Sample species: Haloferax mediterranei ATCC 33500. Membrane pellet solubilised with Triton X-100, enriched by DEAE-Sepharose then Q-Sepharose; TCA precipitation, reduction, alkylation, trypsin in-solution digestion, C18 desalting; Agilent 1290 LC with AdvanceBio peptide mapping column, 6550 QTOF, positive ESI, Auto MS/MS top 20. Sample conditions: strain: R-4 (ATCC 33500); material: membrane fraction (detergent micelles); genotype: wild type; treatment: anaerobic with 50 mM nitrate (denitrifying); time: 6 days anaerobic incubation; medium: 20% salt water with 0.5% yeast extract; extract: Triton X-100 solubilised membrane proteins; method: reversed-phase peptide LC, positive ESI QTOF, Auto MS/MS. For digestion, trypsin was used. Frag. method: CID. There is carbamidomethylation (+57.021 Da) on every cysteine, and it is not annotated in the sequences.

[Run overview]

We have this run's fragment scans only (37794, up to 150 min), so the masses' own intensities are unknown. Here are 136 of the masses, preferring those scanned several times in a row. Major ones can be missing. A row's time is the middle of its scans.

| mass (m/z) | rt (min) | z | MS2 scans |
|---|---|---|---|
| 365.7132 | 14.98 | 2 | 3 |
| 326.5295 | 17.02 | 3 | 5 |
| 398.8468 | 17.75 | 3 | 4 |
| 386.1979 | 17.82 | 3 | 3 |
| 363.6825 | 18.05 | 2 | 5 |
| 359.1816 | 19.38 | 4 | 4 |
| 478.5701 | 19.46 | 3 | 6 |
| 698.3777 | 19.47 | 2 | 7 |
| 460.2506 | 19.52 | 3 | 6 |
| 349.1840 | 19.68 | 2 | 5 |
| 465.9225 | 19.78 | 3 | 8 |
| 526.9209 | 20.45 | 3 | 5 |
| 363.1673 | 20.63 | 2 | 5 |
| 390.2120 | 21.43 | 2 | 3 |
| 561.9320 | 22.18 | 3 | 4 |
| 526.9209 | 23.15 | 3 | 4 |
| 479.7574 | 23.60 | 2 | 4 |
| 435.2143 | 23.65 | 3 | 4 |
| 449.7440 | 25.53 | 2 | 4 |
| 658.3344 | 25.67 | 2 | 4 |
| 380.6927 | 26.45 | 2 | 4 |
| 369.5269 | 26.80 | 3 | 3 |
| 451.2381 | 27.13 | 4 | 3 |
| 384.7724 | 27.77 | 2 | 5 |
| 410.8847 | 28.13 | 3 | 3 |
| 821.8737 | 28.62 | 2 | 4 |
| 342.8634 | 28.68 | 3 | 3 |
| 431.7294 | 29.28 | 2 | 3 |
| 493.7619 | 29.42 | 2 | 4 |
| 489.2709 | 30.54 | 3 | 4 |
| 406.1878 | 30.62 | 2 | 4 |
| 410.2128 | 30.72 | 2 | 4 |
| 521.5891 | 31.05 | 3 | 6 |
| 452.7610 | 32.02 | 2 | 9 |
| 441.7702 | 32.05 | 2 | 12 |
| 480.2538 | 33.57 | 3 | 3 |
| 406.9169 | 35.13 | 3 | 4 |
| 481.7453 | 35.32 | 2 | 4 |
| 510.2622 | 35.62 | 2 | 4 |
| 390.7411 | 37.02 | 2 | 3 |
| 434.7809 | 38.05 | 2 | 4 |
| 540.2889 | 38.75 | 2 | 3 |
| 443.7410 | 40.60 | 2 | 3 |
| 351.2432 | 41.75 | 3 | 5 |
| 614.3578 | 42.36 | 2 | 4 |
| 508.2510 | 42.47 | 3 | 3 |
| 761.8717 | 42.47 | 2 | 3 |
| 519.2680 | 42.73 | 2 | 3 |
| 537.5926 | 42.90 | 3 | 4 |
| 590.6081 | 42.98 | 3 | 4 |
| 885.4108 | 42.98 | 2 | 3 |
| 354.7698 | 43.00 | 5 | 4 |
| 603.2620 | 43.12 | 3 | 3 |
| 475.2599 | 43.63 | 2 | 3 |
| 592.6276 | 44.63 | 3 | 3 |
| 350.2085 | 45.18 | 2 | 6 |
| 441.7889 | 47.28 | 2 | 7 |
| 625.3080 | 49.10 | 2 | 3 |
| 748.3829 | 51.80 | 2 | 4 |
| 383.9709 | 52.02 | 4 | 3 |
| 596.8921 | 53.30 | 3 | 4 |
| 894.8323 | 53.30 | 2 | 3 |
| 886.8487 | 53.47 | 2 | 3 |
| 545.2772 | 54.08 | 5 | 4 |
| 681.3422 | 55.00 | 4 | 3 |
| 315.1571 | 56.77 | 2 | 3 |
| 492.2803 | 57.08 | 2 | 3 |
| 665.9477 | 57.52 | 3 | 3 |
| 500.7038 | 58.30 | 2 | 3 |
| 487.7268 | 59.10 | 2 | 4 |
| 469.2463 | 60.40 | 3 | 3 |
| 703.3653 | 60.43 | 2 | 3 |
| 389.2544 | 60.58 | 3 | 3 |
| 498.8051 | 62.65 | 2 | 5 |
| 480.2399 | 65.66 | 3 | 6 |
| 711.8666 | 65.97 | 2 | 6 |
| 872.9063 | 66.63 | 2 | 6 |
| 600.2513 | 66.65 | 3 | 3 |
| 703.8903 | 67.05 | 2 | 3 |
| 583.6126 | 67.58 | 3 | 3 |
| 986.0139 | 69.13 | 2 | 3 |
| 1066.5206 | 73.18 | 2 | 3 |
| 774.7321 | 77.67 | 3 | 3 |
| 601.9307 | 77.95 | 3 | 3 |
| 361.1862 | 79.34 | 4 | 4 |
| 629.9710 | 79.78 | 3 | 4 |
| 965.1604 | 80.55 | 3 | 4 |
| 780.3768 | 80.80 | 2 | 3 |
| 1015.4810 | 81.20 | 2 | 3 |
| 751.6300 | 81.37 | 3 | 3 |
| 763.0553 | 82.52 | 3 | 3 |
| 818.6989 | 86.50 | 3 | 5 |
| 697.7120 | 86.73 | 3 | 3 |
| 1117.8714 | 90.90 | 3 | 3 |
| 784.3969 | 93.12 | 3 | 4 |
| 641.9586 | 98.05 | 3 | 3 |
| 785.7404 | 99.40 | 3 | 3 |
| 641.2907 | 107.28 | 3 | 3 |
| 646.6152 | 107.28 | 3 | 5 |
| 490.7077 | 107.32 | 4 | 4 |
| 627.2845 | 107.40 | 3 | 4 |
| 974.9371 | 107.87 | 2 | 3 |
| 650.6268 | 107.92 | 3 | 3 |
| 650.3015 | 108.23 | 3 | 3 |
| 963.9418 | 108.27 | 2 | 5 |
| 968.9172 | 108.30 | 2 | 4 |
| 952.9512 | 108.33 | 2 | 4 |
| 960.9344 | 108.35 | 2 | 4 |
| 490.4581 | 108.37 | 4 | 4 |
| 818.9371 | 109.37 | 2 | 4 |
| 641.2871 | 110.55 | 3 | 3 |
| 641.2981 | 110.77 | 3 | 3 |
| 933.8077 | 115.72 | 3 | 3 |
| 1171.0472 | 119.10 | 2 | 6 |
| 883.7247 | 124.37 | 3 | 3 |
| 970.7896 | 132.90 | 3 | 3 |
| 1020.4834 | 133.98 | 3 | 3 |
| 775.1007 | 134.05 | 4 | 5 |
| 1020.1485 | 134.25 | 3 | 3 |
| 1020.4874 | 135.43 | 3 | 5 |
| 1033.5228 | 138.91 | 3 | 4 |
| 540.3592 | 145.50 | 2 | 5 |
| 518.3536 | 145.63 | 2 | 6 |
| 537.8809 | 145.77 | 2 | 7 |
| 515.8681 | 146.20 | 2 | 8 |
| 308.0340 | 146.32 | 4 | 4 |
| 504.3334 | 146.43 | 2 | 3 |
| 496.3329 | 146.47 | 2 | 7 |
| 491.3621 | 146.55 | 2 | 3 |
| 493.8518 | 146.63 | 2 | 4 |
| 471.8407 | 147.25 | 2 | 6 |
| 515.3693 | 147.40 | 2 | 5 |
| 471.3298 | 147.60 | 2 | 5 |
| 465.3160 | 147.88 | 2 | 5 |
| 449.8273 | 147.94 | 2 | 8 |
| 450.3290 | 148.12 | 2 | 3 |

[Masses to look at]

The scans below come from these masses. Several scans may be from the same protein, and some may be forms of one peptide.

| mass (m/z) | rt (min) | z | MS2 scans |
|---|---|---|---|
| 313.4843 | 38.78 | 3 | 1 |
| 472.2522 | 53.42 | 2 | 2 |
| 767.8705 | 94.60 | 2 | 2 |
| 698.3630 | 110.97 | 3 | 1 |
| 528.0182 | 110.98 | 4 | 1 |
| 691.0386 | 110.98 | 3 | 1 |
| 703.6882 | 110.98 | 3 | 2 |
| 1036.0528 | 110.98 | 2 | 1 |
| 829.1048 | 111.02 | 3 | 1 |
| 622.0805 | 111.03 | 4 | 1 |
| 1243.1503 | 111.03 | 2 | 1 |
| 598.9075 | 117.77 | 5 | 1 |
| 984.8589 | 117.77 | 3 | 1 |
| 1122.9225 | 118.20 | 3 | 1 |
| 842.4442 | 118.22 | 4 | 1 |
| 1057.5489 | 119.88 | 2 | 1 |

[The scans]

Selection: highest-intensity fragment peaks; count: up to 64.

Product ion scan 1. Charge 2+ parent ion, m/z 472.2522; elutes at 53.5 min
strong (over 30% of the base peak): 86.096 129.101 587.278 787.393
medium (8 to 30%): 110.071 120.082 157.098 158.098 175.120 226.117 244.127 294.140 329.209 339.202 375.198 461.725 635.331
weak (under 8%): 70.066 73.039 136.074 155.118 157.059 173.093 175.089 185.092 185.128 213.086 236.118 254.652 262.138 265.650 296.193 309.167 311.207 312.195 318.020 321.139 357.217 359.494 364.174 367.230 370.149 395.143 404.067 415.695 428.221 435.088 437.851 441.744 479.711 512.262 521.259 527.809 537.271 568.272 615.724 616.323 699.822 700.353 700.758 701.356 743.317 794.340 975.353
Leading candidate: (carb)-ISIPDAER
ID confidence: 0.85
From: Poly(3-hydroxyalkanoate) granule-associated 12 kDa protein (gap12, I3R9Z1)
Fragment annotation:
70.07 P immonium
86.10 L/I immonium
129.10 a1
157.10 b1
175.12 y1
185.09 internal-PD-CO
213.09 internal-PD
226.12 b2-H2O
244.13 b2
294.14 y5++
339.20 b3-H2O
357.22 b3
375.20 y3
587.28 y5
700.35 y6
787.39 y7

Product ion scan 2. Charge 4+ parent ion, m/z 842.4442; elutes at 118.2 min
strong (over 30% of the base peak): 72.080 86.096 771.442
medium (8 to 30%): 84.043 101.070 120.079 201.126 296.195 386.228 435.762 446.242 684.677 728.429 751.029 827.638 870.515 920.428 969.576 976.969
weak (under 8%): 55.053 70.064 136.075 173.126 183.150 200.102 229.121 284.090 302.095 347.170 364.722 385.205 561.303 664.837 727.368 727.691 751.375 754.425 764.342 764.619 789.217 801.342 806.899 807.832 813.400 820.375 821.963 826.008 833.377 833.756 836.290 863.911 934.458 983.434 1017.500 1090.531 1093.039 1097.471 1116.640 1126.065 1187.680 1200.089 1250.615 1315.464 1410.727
Leading candidate: ISIPDAERDALDIEEGDLVQAFVVPIK(carb)QSR
ID confidence: 0.40
From: Poly(3-hydroxyalkanoate) granule-associated 12 kDa protein (gap12, I3R9Z1), if the peptide is right
Fragment annotation:
70.06 P immonium
72.08 V immonium
84.04 E-H2O immonium
86.10 L/I immonium
101.07 Q immonium
120.08 F immonium
173.13 a2
200.10 internal-QA
201.13 b2
296.20 b3-H2O
302.10 internal-EGD
347.17 internal-QAF
385.21 internal-GDLV
386.23 y6++
435.76 y7++
561.30 y4
754.43 y6-NH3
771.44 y6
821.96 y14++
870.52 y7
920.43 b17++
969.58 y8
976.97 b18++
1017.50 b19-H2O++
1090.53 b20++
1116.64 y9
1126.07 b21++
1187.68 y10

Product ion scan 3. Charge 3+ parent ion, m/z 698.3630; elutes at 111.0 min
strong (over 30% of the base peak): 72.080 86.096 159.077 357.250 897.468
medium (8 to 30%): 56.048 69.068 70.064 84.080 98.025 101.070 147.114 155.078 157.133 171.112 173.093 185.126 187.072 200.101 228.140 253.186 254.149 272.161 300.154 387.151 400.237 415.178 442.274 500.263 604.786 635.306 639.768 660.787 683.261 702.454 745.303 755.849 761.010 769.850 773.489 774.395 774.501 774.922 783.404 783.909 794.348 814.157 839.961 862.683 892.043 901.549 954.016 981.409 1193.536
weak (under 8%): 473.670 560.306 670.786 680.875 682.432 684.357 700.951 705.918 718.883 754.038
Leading candidate: DALDIEEGDLVQAFVVPIK, carrying a sodium ion in place of a proton (+21.982 Da) at an undetermined site
ID confidence: 0.90
From: Poly(3-hydroxyalkanoate) granule-associated 12 kDa protein (gap12, I3R9Z1)
Fragment annotation:
70.06 P immonium
72.08 V immonium
84.08 K-NH3 immonium
86.10 L/I immonium
101.07 Q immonium
147.11 y1
157.13 internal-AL-CO
159.08 a2
185.13 internal-AL
187.07 b2
200.10 internal-QA
272.16 a3
300.15 b3
357.25 y3
415.18 b4
702.45 y6
718.88 y13++
773.49 y7
774.40 y14-H2O++
783.40 y14++
783.91 y14++ isotope
839.96 y15++
897.47 y16++
901.55 y8
954.02 y17++

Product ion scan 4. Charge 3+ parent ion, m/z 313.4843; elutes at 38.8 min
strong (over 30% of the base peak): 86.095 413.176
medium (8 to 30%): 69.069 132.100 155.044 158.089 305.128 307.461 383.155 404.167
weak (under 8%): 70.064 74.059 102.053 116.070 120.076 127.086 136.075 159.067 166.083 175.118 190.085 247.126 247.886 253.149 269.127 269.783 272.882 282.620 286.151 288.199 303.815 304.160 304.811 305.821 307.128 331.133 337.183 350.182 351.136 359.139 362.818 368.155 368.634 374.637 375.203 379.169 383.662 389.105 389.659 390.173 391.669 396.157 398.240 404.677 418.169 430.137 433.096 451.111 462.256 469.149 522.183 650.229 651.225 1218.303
Leading candidate: ISIPDAER, carrying a potassium ion in place of a proton (+37.956 Da) at an undetermined site
ID confidence: 0.75
From: Poly(3-hydroxyalkanoate) granule-associated 12 kDa protein (gap12, I3R9Z1), if the peptide is right
Fragment annotation:
70.06 P immonium
86.10 L/I immonium
175.12 y1
286.15 y2-H2O
304.16 y2
375.20 y3
404.17 y7-H2O++
413.18 y7++

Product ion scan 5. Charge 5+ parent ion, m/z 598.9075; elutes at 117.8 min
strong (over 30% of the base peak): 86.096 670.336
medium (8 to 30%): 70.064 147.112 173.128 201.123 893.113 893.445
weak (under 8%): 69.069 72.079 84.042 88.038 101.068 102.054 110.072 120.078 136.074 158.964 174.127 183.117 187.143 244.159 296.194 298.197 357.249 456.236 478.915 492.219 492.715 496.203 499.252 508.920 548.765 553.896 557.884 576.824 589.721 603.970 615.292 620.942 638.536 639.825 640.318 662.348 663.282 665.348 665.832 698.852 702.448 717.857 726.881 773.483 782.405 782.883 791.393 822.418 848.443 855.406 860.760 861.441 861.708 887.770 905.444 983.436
Against scan 3, this peptide measures about 897.43 Da heavier. The peaks in common include scan 3's y1, y3, y6 and y7.
Leading candidate: ISIPDAERDALDIEEGDLVQAFVVPIK + a calcium ion in place of two protons (+37.947 Da) (site open)
ID confidence: 0.90
From: Poly(3-hydroxyalkanoate) granule-associated 12 kDa protein (gap12, I3R9Z1)
Fragment annotation:
70.06 P immonium
72.08 V immonium
86.10 L/I immonium
88.04 D immonium
102.05 E immonium
120.08 F immonium
147.11 y1
173.13 a2
201.12 b2
296.19 b3-H2O
357.25 y3
499.25 b9++
639.83 b12-H2O++
640.32 b12-NH3++
662.35 y12++
702.45 y6
717.86 y13-H2O++
726.88 y13++
773.48 y7
782.41 y14-H2O++
782.88 y14-NH3++
791.39 y14++
822.42 y22+++
860.76 y23+++
893.11 y24+++
893.45 y24+++ isotope
905.44 y16++

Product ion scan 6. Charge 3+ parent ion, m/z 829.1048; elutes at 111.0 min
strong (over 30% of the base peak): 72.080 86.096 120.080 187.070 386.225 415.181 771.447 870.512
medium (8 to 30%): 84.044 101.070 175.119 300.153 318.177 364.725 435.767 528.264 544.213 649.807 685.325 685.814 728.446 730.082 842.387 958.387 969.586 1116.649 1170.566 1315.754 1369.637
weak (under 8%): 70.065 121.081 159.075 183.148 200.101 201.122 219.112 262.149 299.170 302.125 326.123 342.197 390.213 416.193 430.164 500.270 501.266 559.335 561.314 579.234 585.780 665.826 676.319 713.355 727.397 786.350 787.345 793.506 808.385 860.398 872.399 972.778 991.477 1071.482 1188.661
Relative to scan 3, this peptide measures about 392.23 Da heavier. Shared peaks include that scan's b2, b3 and b4.
Leading candidate: DALDIEEGDLVQAFVVPIK(carb)QSR
ID confidence: 0.90
From: Poly(3-hydroxyalkanoate) granule-associated 12 kDa protein (gap12, I3R9Z1)
Fragment annotation:
70.07 P immonium
72.08 V immonium
84.04 E-H2O immonium
86.10 L/I immonium
101.07 Q immonium
120.08 F immonium
159.08 a2
175.12 y1
187.07 b2
200.10 internal-QA
219.11 internal-AF
262.15 y2
299.17 internal-VQA
300.15 b3
386.23 y6++
390.21 y3
415.18 b4
435.77 y7++
500.27 a5
528.26 b5
561.31 y4
771.45 y6
786.35 b7
870.51 y7
958.39 b9
969.59 y8
1071.48 b10
1116.65 y9
1170.57 b11
1315.75 y11
1369.64 b13

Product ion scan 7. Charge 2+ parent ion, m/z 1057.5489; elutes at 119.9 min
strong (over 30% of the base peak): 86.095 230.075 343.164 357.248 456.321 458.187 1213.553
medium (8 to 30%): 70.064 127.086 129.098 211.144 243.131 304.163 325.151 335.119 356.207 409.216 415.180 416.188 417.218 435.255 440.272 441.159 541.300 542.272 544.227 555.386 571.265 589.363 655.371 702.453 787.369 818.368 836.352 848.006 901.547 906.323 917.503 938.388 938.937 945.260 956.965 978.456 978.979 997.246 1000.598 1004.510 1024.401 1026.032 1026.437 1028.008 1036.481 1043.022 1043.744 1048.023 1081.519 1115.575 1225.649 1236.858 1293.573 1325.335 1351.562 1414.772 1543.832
Compared with scan 3, this peptide measures about 21.02 Da heavier. Shared peaks include scan 3's y3, y6 and y8.
Leading candidate: (carb)-DALDIEEGDLVQAFVVPIK
ID confidence: 0.85
From: Poly(3-hydroxyalkanoate) granule-associated 12 kDa protein (gap12, I3R9Z1)
Fragment annotation:
70.06 P immonium
86.10 L/I immonium
211.14 internal-PI
230.08 b2
243.13 internal-IE
325.15 b3-H2O
343.16 b3
357.25 y3
415.18 internal-EGDL
456.32 y4
458.19 b4
555.39 y5
571.27 b5
702.45 y6
901.55 y8
1213.55 b11
1414.77 y13
1543.83 y14

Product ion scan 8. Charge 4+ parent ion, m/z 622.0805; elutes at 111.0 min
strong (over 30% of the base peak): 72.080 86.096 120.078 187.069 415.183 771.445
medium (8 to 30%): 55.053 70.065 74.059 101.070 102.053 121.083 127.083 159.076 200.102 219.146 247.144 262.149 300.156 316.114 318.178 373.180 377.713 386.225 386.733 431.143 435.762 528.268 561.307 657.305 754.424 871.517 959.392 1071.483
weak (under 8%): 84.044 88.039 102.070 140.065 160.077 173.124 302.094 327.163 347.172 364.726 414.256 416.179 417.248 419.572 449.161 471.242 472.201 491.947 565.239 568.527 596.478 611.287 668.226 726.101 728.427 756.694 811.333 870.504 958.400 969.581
Same neutral mass as scan 6, in a different charge state and at about the same time. Shared peaks include that scan's b10, y2, y4, y6, y6++, y7, y7++ and y8.
Leading candidate: DALDIEEGDLVQAFVVPIK(carb)QSR
ID confidence: 0.90
From: Poly(3-hydroxyalkanoate) granule-associated 12 kDa protein (gap12, I3R9Z1)
Fragment annotation:
70.07 P immonium
72.08 V immonium
84.04 E-H2O immonium
86.10 L/I immonium
88.04 a1
101.07 Q immonium
102.05 E immonium
120.08 F immonium
121.08 F immonium isotope
159.08 a2
187.07 b2
200.10 internal-QA
247.14 internal-FV
262.15 y2
300.16 b3
316.11 internal-EEG
318.18 internal-AFV
347.17 internal-QAF
373.18 y3-NH3
377.71 y6-NH3++
386.23 y6++
415.18 b4
417.25 internal-AFVV
431.14 internal-EEGD
435.76 y7++
471.24 internal-LDIE
528.27 b5
561.31 y4
657.31 b6
754.42 y6-NH3
771.45 y6
870.50 y7
958.40 b9
969.58 y8
1071.48 b10

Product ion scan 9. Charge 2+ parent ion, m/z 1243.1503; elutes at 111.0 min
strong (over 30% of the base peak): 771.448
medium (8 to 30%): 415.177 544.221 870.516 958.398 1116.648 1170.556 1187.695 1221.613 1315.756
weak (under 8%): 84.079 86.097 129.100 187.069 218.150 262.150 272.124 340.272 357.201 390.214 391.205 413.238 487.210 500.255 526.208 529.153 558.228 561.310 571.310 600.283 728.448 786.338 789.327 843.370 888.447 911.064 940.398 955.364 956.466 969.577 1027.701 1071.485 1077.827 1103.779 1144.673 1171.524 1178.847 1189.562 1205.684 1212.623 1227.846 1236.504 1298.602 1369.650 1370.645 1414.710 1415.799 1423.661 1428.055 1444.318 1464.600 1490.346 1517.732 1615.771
The same neutral mass as scan 6, in a different charge state and at about the same time. Recurring here: that scan's y2, y3, y4, y6, y7, y8, y9 and y11.
Leading candidate: DALDIEEGDLVQAFVVPIK(carb)QSR
ID confidence: 0.85
From: Poly(3-hydroxyalkanoate) granule-associated 12 kDa protein (gap12, I3R9Z1)
Fragment annotation:
86.10 L/I immonium
187.07 b2
262.15 y2
390.21 y3
413.24 internal-ALDI
415.18 b4
561.31 y4
771.45 y6
786.34 b7
843.37 b8
870.52 y7
940.40 b9-H2O
958.40 b9
969.58 y8
1071.49 b10
1116.65 y9
1170.56 b11
1187.70 y10
1298.60 b12
1315.76 y11
1369.65 b13
1370.65 b13 isotope
1615.77 b15

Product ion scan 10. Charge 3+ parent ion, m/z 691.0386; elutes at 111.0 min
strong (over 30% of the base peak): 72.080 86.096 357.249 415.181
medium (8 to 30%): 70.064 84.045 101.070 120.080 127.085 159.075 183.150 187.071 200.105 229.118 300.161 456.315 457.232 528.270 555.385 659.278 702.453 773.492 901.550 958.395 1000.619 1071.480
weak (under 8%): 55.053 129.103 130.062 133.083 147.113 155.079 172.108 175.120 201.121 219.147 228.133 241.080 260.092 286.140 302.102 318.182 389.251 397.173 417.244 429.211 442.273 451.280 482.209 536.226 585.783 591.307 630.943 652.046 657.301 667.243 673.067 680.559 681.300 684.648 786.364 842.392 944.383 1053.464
Relative to scan 3, the neutral mass is about 21.97 Da lighter. Recurring here: scan 3's b2, b3, b4, y1, y3, y6, y7 and y8.
Leading candidate: DALDIEEGDLVQAFVVPIK
ID confidence: 0.99
From: Poly(3-hydroxyalkanoate) granule-associated 12 kDa protein (gap12, I3R9Z1)
Fragment annotation:
70.06 P immonium
72.08 V immonium
84.05 E-H2O immonium
86.10 L/I immonium
101.07 Q immonium
120.08 F immonium
129.10 y1-H2O
147.11 y1
159.08 a2
172.11 internal-QA-CO
187.07 b2
200.11 internal-QA
201.12 internal-LD-CO
228.13 internal-VQ
229.12 internal-LD
286.14 internal-GDL
300.16 b3
318.18 internal-AFV
357.25 y3
397.17 b4-H2O
415.18 b4
451.28 y8++
456.32 y4
528.27 b5
555.39 y5
657.30 b6
702.45 y6
773.49 y7
786.36 b7
901.55 y8
958.40 b9
1000.62 y9
1053.46 b10-H2O
1071.48 b10

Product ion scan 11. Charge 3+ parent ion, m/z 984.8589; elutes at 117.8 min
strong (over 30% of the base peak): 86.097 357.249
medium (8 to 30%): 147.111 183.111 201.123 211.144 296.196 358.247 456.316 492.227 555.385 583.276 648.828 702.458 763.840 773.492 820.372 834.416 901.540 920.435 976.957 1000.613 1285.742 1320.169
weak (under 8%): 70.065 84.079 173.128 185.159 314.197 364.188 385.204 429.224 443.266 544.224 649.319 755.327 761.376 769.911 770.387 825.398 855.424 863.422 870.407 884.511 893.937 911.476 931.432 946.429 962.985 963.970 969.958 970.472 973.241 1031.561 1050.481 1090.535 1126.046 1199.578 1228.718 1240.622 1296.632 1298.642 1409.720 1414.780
Against scan 5, the neutral mass is about 37.95 Da lighter. Recurring here: that scan's b2, y1, y3, y6 and y7.
Leading candidate: ISIPDAERDALDIEEGDLVQAFVVPIK
ID confidence: 0.99
From: Poly(3-hydroxyalkanoate) granule-associated 12 kDa protein (gap12, I3R9Z1)
Fragment annotation:
70.07 P immonium
84.08 K-NH3 immonium
86.10 L/I immonium
147.11 y1
173.13 a2
183.11 b2-H2O
201.12 b2
211.14 internal-IP
296.20 b3-H2O
357.25 y3
385.20 internal-GDLV
443.27 internal-FVVP
456.32 y4
555.39 y5
648.83 b12++
702.46 y6
761.38 b14-NH3++
773.49 y7
825.40 b15-H2O++
834.42 b15++
884.51 y8-NH3
901.54 y8
920.44 b17++
976.96 b18++
1000.61 y9
1090.54 b20++
1126.05 b21++
1199.58 b22++
1228.72 y11
1240.62 b23-NH3++
1285.74 y12
1296.63 b12
1298.64 b24++
1320.17 y24++
1409.72 b13
1414.78 y13

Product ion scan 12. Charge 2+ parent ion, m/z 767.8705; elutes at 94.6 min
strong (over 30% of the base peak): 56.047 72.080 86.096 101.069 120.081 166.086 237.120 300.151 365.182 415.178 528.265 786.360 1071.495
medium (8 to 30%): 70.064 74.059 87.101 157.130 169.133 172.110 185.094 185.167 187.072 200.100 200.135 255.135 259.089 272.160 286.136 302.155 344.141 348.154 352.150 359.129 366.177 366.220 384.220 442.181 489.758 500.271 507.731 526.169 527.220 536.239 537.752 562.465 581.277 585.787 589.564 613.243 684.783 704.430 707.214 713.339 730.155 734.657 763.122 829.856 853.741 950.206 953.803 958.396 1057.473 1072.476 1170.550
Relative to scan 10, the neutral mass is about 536.37 Da lighter. Recurring here: scan 10's b2, b4, b5, b7, b9 and b10. Moved by the same mass: scan 10's y6 to 166.09 (y1 here), y7 to 237.12 (y2 here), y8 to 365.18 (y3 here).
Leading candidate: DALDIEEGDLVQAF
ID confidence: 0.99
From: Poly(3-hydroxyalkanoate) granule-associated 12 kDa protein (gap12, I3R9Z1)
Fragment annotation:
72.08 V immonium
86.10 L/I immonium
120.08 F immonium
166.09 y1
187.07 b2
237.12 y2
259.09 internal-EE
272.16 a3
300.15 b3
348.15 y3-NH3
365.18 y3
415.18 b4
500.27 a5
528.27 b5
786.36 b7
958.40 b9
1071.50 b10
1170.55 b11

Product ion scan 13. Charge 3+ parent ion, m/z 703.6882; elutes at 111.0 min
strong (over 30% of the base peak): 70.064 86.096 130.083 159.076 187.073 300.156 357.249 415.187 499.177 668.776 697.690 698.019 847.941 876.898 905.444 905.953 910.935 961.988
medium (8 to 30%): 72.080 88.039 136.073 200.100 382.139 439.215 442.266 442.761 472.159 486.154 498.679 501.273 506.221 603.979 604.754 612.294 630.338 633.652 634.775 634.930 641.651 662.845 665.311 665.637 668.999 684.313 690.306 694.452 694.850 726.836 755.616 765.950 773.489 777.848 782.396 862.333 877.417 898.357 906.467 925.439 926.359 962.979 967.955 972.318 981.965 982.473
Leading candidate: no peptide assigned

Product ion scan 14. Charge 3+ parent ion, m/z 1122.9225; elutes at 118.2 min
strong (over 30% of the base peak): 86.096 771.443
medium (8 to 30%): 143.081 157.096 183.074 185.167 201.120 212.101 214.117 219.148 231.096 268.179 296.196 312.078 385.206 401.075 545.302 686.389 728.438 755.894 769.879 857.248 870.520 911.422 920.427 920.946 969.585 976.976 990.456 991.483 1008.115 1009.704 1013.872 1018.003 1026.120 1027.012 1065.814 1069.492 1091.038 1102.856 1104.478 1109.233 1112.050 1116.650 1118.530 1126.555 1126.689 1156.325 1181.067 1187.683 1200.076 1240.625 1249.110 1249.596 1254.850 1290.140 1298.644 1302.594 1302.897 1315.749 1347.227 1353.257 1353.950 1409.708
Leading candidate: ISIPDAERDALDIEEGDLVQAFVVPIK(carb)QSR
ID confidence: 0.40
From: Poly(3-hydroxyalkanoate) granule-associated 12 kDa protein (gap12, I3R9Z1), if the peptide is right
Fragment annotation:
86.10 L/I immonium
201.12 b2
296.20 b3-H2O
385.21 internal-GDLV
769.88 b14++
771.44 y6
870.52 y7
911.42 b17-H2O++
920.43 b17++
969.59 y8
976.98 b18++
1018.00 b19-NH3++
1116.65 y9
1187.68 y10
1240.63 b23-NH3++
1249.11 b23++
1290.14 b24-NH3++
1298.64 b24++
1315.75 y11
1409.71 b13

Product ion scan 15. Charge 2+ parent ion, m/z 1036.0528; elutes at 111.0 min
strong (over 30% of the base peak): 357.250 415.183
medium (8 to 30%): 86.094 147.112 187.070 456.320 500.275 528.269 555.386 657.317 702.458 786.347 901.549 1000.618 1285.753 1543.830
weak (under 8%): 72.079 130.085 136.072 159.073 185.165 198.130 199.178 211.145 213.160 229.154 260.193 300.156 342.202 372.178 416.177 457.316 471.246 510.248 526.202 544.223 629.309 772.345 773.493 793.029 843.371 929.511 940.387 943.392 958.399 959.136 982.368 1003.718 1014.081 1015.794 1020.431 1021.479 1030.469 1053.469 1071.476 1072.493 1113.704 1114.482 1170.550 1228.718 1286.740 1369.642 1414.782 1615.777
The same neutral mass as scan 10, in a different charge state and at about the same time. The peaks in common include scan 10's y1, y3, y4, y5, y6, y7, y8 and y9.
Leading candidate: DALDIEEGDLVQAFVVPIK
ID confidence: 0.99
From: Poly(3-hydroxyalkanoate) granule-associated 12 kDa protein (gap12, I3R9Z1)
Fragment annotation:
72.08 V immonium
86.09 L/I immonium
130.09 y1-NH3
147.11 y1
185.17 internal-LV-CO
187.07 b2
211.15 internal-PI
213.16 internal-LV
260.19 y2
300.16 b3
342.20 internal-LDI
357.25 y3
372.18 internal-IEE
415.18 b4
456.32 y4
471.25 internal-LDIE
510.25 b5-H2O
528.27 b5
555.39 y5
629.31 a6
657.32 b6
702.46 y6
773.49 y7
786.35 b7
843.37 b8
901.55 y8
940.39 b9-H2O
958.40 b9
1000.62 y9
1053.47 b10-H2O
1071.48 b10
1113.70 y10
1170.55 b11
1228.72 y11
1285.75 y12
1369.64 b13
1414.78 y13
1543.83 y14
1615.78 b15

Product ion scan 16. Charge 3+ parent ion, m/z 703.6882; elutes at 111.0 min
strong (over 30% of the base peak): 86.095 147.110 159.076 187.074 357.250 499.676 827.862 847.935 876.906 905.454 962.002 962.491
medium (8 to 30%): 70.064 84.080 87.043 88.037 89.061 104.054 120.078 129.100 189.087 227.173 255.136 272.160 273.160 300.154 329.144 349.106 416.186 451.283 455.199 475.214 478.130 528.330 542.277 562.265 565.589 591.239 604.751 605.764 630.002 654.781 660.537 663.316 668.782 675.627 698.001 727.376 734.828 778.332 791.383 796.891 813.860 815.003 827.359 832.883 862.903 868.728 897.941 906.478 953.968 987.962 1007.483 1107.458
Leading candidate: none found

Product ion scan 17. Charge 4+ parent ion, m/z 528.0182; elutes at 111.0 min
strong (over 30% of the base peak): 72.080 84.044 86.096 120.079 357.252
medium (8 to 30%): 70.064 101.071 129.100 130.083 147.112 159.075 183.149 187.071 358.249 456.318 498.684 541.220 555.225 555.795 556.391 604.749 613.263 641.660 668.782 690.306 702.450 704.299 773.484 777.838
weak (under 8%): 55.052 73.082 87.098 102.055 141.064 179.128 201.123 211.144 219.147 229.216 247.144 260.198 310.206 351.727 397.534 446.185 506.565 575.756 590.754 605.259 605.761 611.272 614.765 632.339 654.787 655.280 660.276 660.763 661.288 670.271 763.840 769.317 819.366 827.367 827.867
Leading candidate: DALDIEEGDLVQAFVVPIK + a calcium ion in place of two protons (+37.947 Da) (site open)
ID confidence: 0.40
From: Poly(3-hydroxyalkanoate) granule-associated 12 kDa protein (gap12, I3R9Z1), if the peptide is right
Fragment annotation:
70.06 P immonium
72.08 V immonium
73.08 V immonium isotope
84.04 E-H2O immonium
86.10 L/I immonium
87.10 L/I immonium isotope
101.07 Q immonium
102.06 E immonium
120.08 F immonium
147.11 y1
159.08 a2
179.13 y3++
183.15 internal-PI-CO
187.07 b2
211.14 internal-PI
219.15 internal-FV-CO
247.14 internal-FV
260.20 y2
351.73 y6++
357.25 y3
456.32 y4
702.45 y6
773.48 y7

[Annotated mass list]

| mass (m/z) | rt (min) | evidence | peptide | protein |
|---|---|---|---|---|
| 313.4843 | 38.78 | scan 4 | ISIPDAER, carrying a potassium ion in place of a proton (+37.956 Da) at an undetermined site (uncertain) | gap12, if the peptide is right |
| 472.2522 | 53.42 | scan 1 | (carb)-ISIPDAER | gap12 |
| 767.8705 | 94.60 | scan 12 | DALDIEEGDLVQAF | gap12 |
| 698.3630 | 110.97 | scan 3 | DALDIEEGDLVQAFVVPIK plus a sodium ion in place of a proton (+21.982 Da), site not determined | gap12 |
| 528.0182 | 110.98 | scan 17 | DALDIEEGDLVQAFVVPIK with a calcium ion in place of two protons (+37.947 Da); the site is not settled (only a guess) | gap12, if the peptide is right |
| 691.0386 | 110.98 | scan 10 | DALDIEEGDLVQAFVVPIK | gap12 |
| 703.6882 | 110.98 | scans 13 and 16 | unassigned | - |
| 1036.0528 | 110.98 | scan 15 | DALDIEEGDLVQAFVVPIK | gap12 |
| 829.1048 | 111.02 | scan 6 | DALDIEEGDLVQAFVVPIK(carb)QSR | gap12 |
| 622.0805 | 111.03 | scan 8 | DALDIEEGDLVQAFVVPIK(carb)QSR | gap12 |
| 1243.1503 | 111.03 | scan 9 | DALDIEEGDLVQAFVVPIK(carb)QSR | gap12 |
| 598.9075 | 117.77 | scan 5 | ISIPDAERDALDIEEGDLVQAFVVPIK and a calcium ion in place of two protons (+37.947 Da), position not fixed by the fragments | gap12 |
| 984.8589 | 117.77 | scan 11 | ISIPDAERDALDIEEGDLVQAFVVPIK | gap12 |
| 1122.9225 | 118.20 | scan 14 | ISIPDAERDALDIEEGDLVQAFVVPIK(carb)QSR (only a guess) | gap12, if the peptide is right |
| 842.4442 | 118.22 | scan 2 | ISIPDAERDALDIEEGDLVQAFVVPIK(carb)QSR (only a guess) | gap12, if the peptide is right |
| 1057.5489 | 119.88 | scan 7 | (carb)-DALDIEEGDLVQAFVVPIK | gap12 |

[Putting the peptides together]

- Scans 1, 3, 5, 6, 7, 8, 9, 10, 11, 12 and 15: 5 peptides of Poly(3-hydroxyalkanoate) granule-associated 12 kDa protein (gap12, I3R9Z1). These scans cover residues 76-105 of its 110 residues. Scans 2, 4, 14 and 17 may belong here too.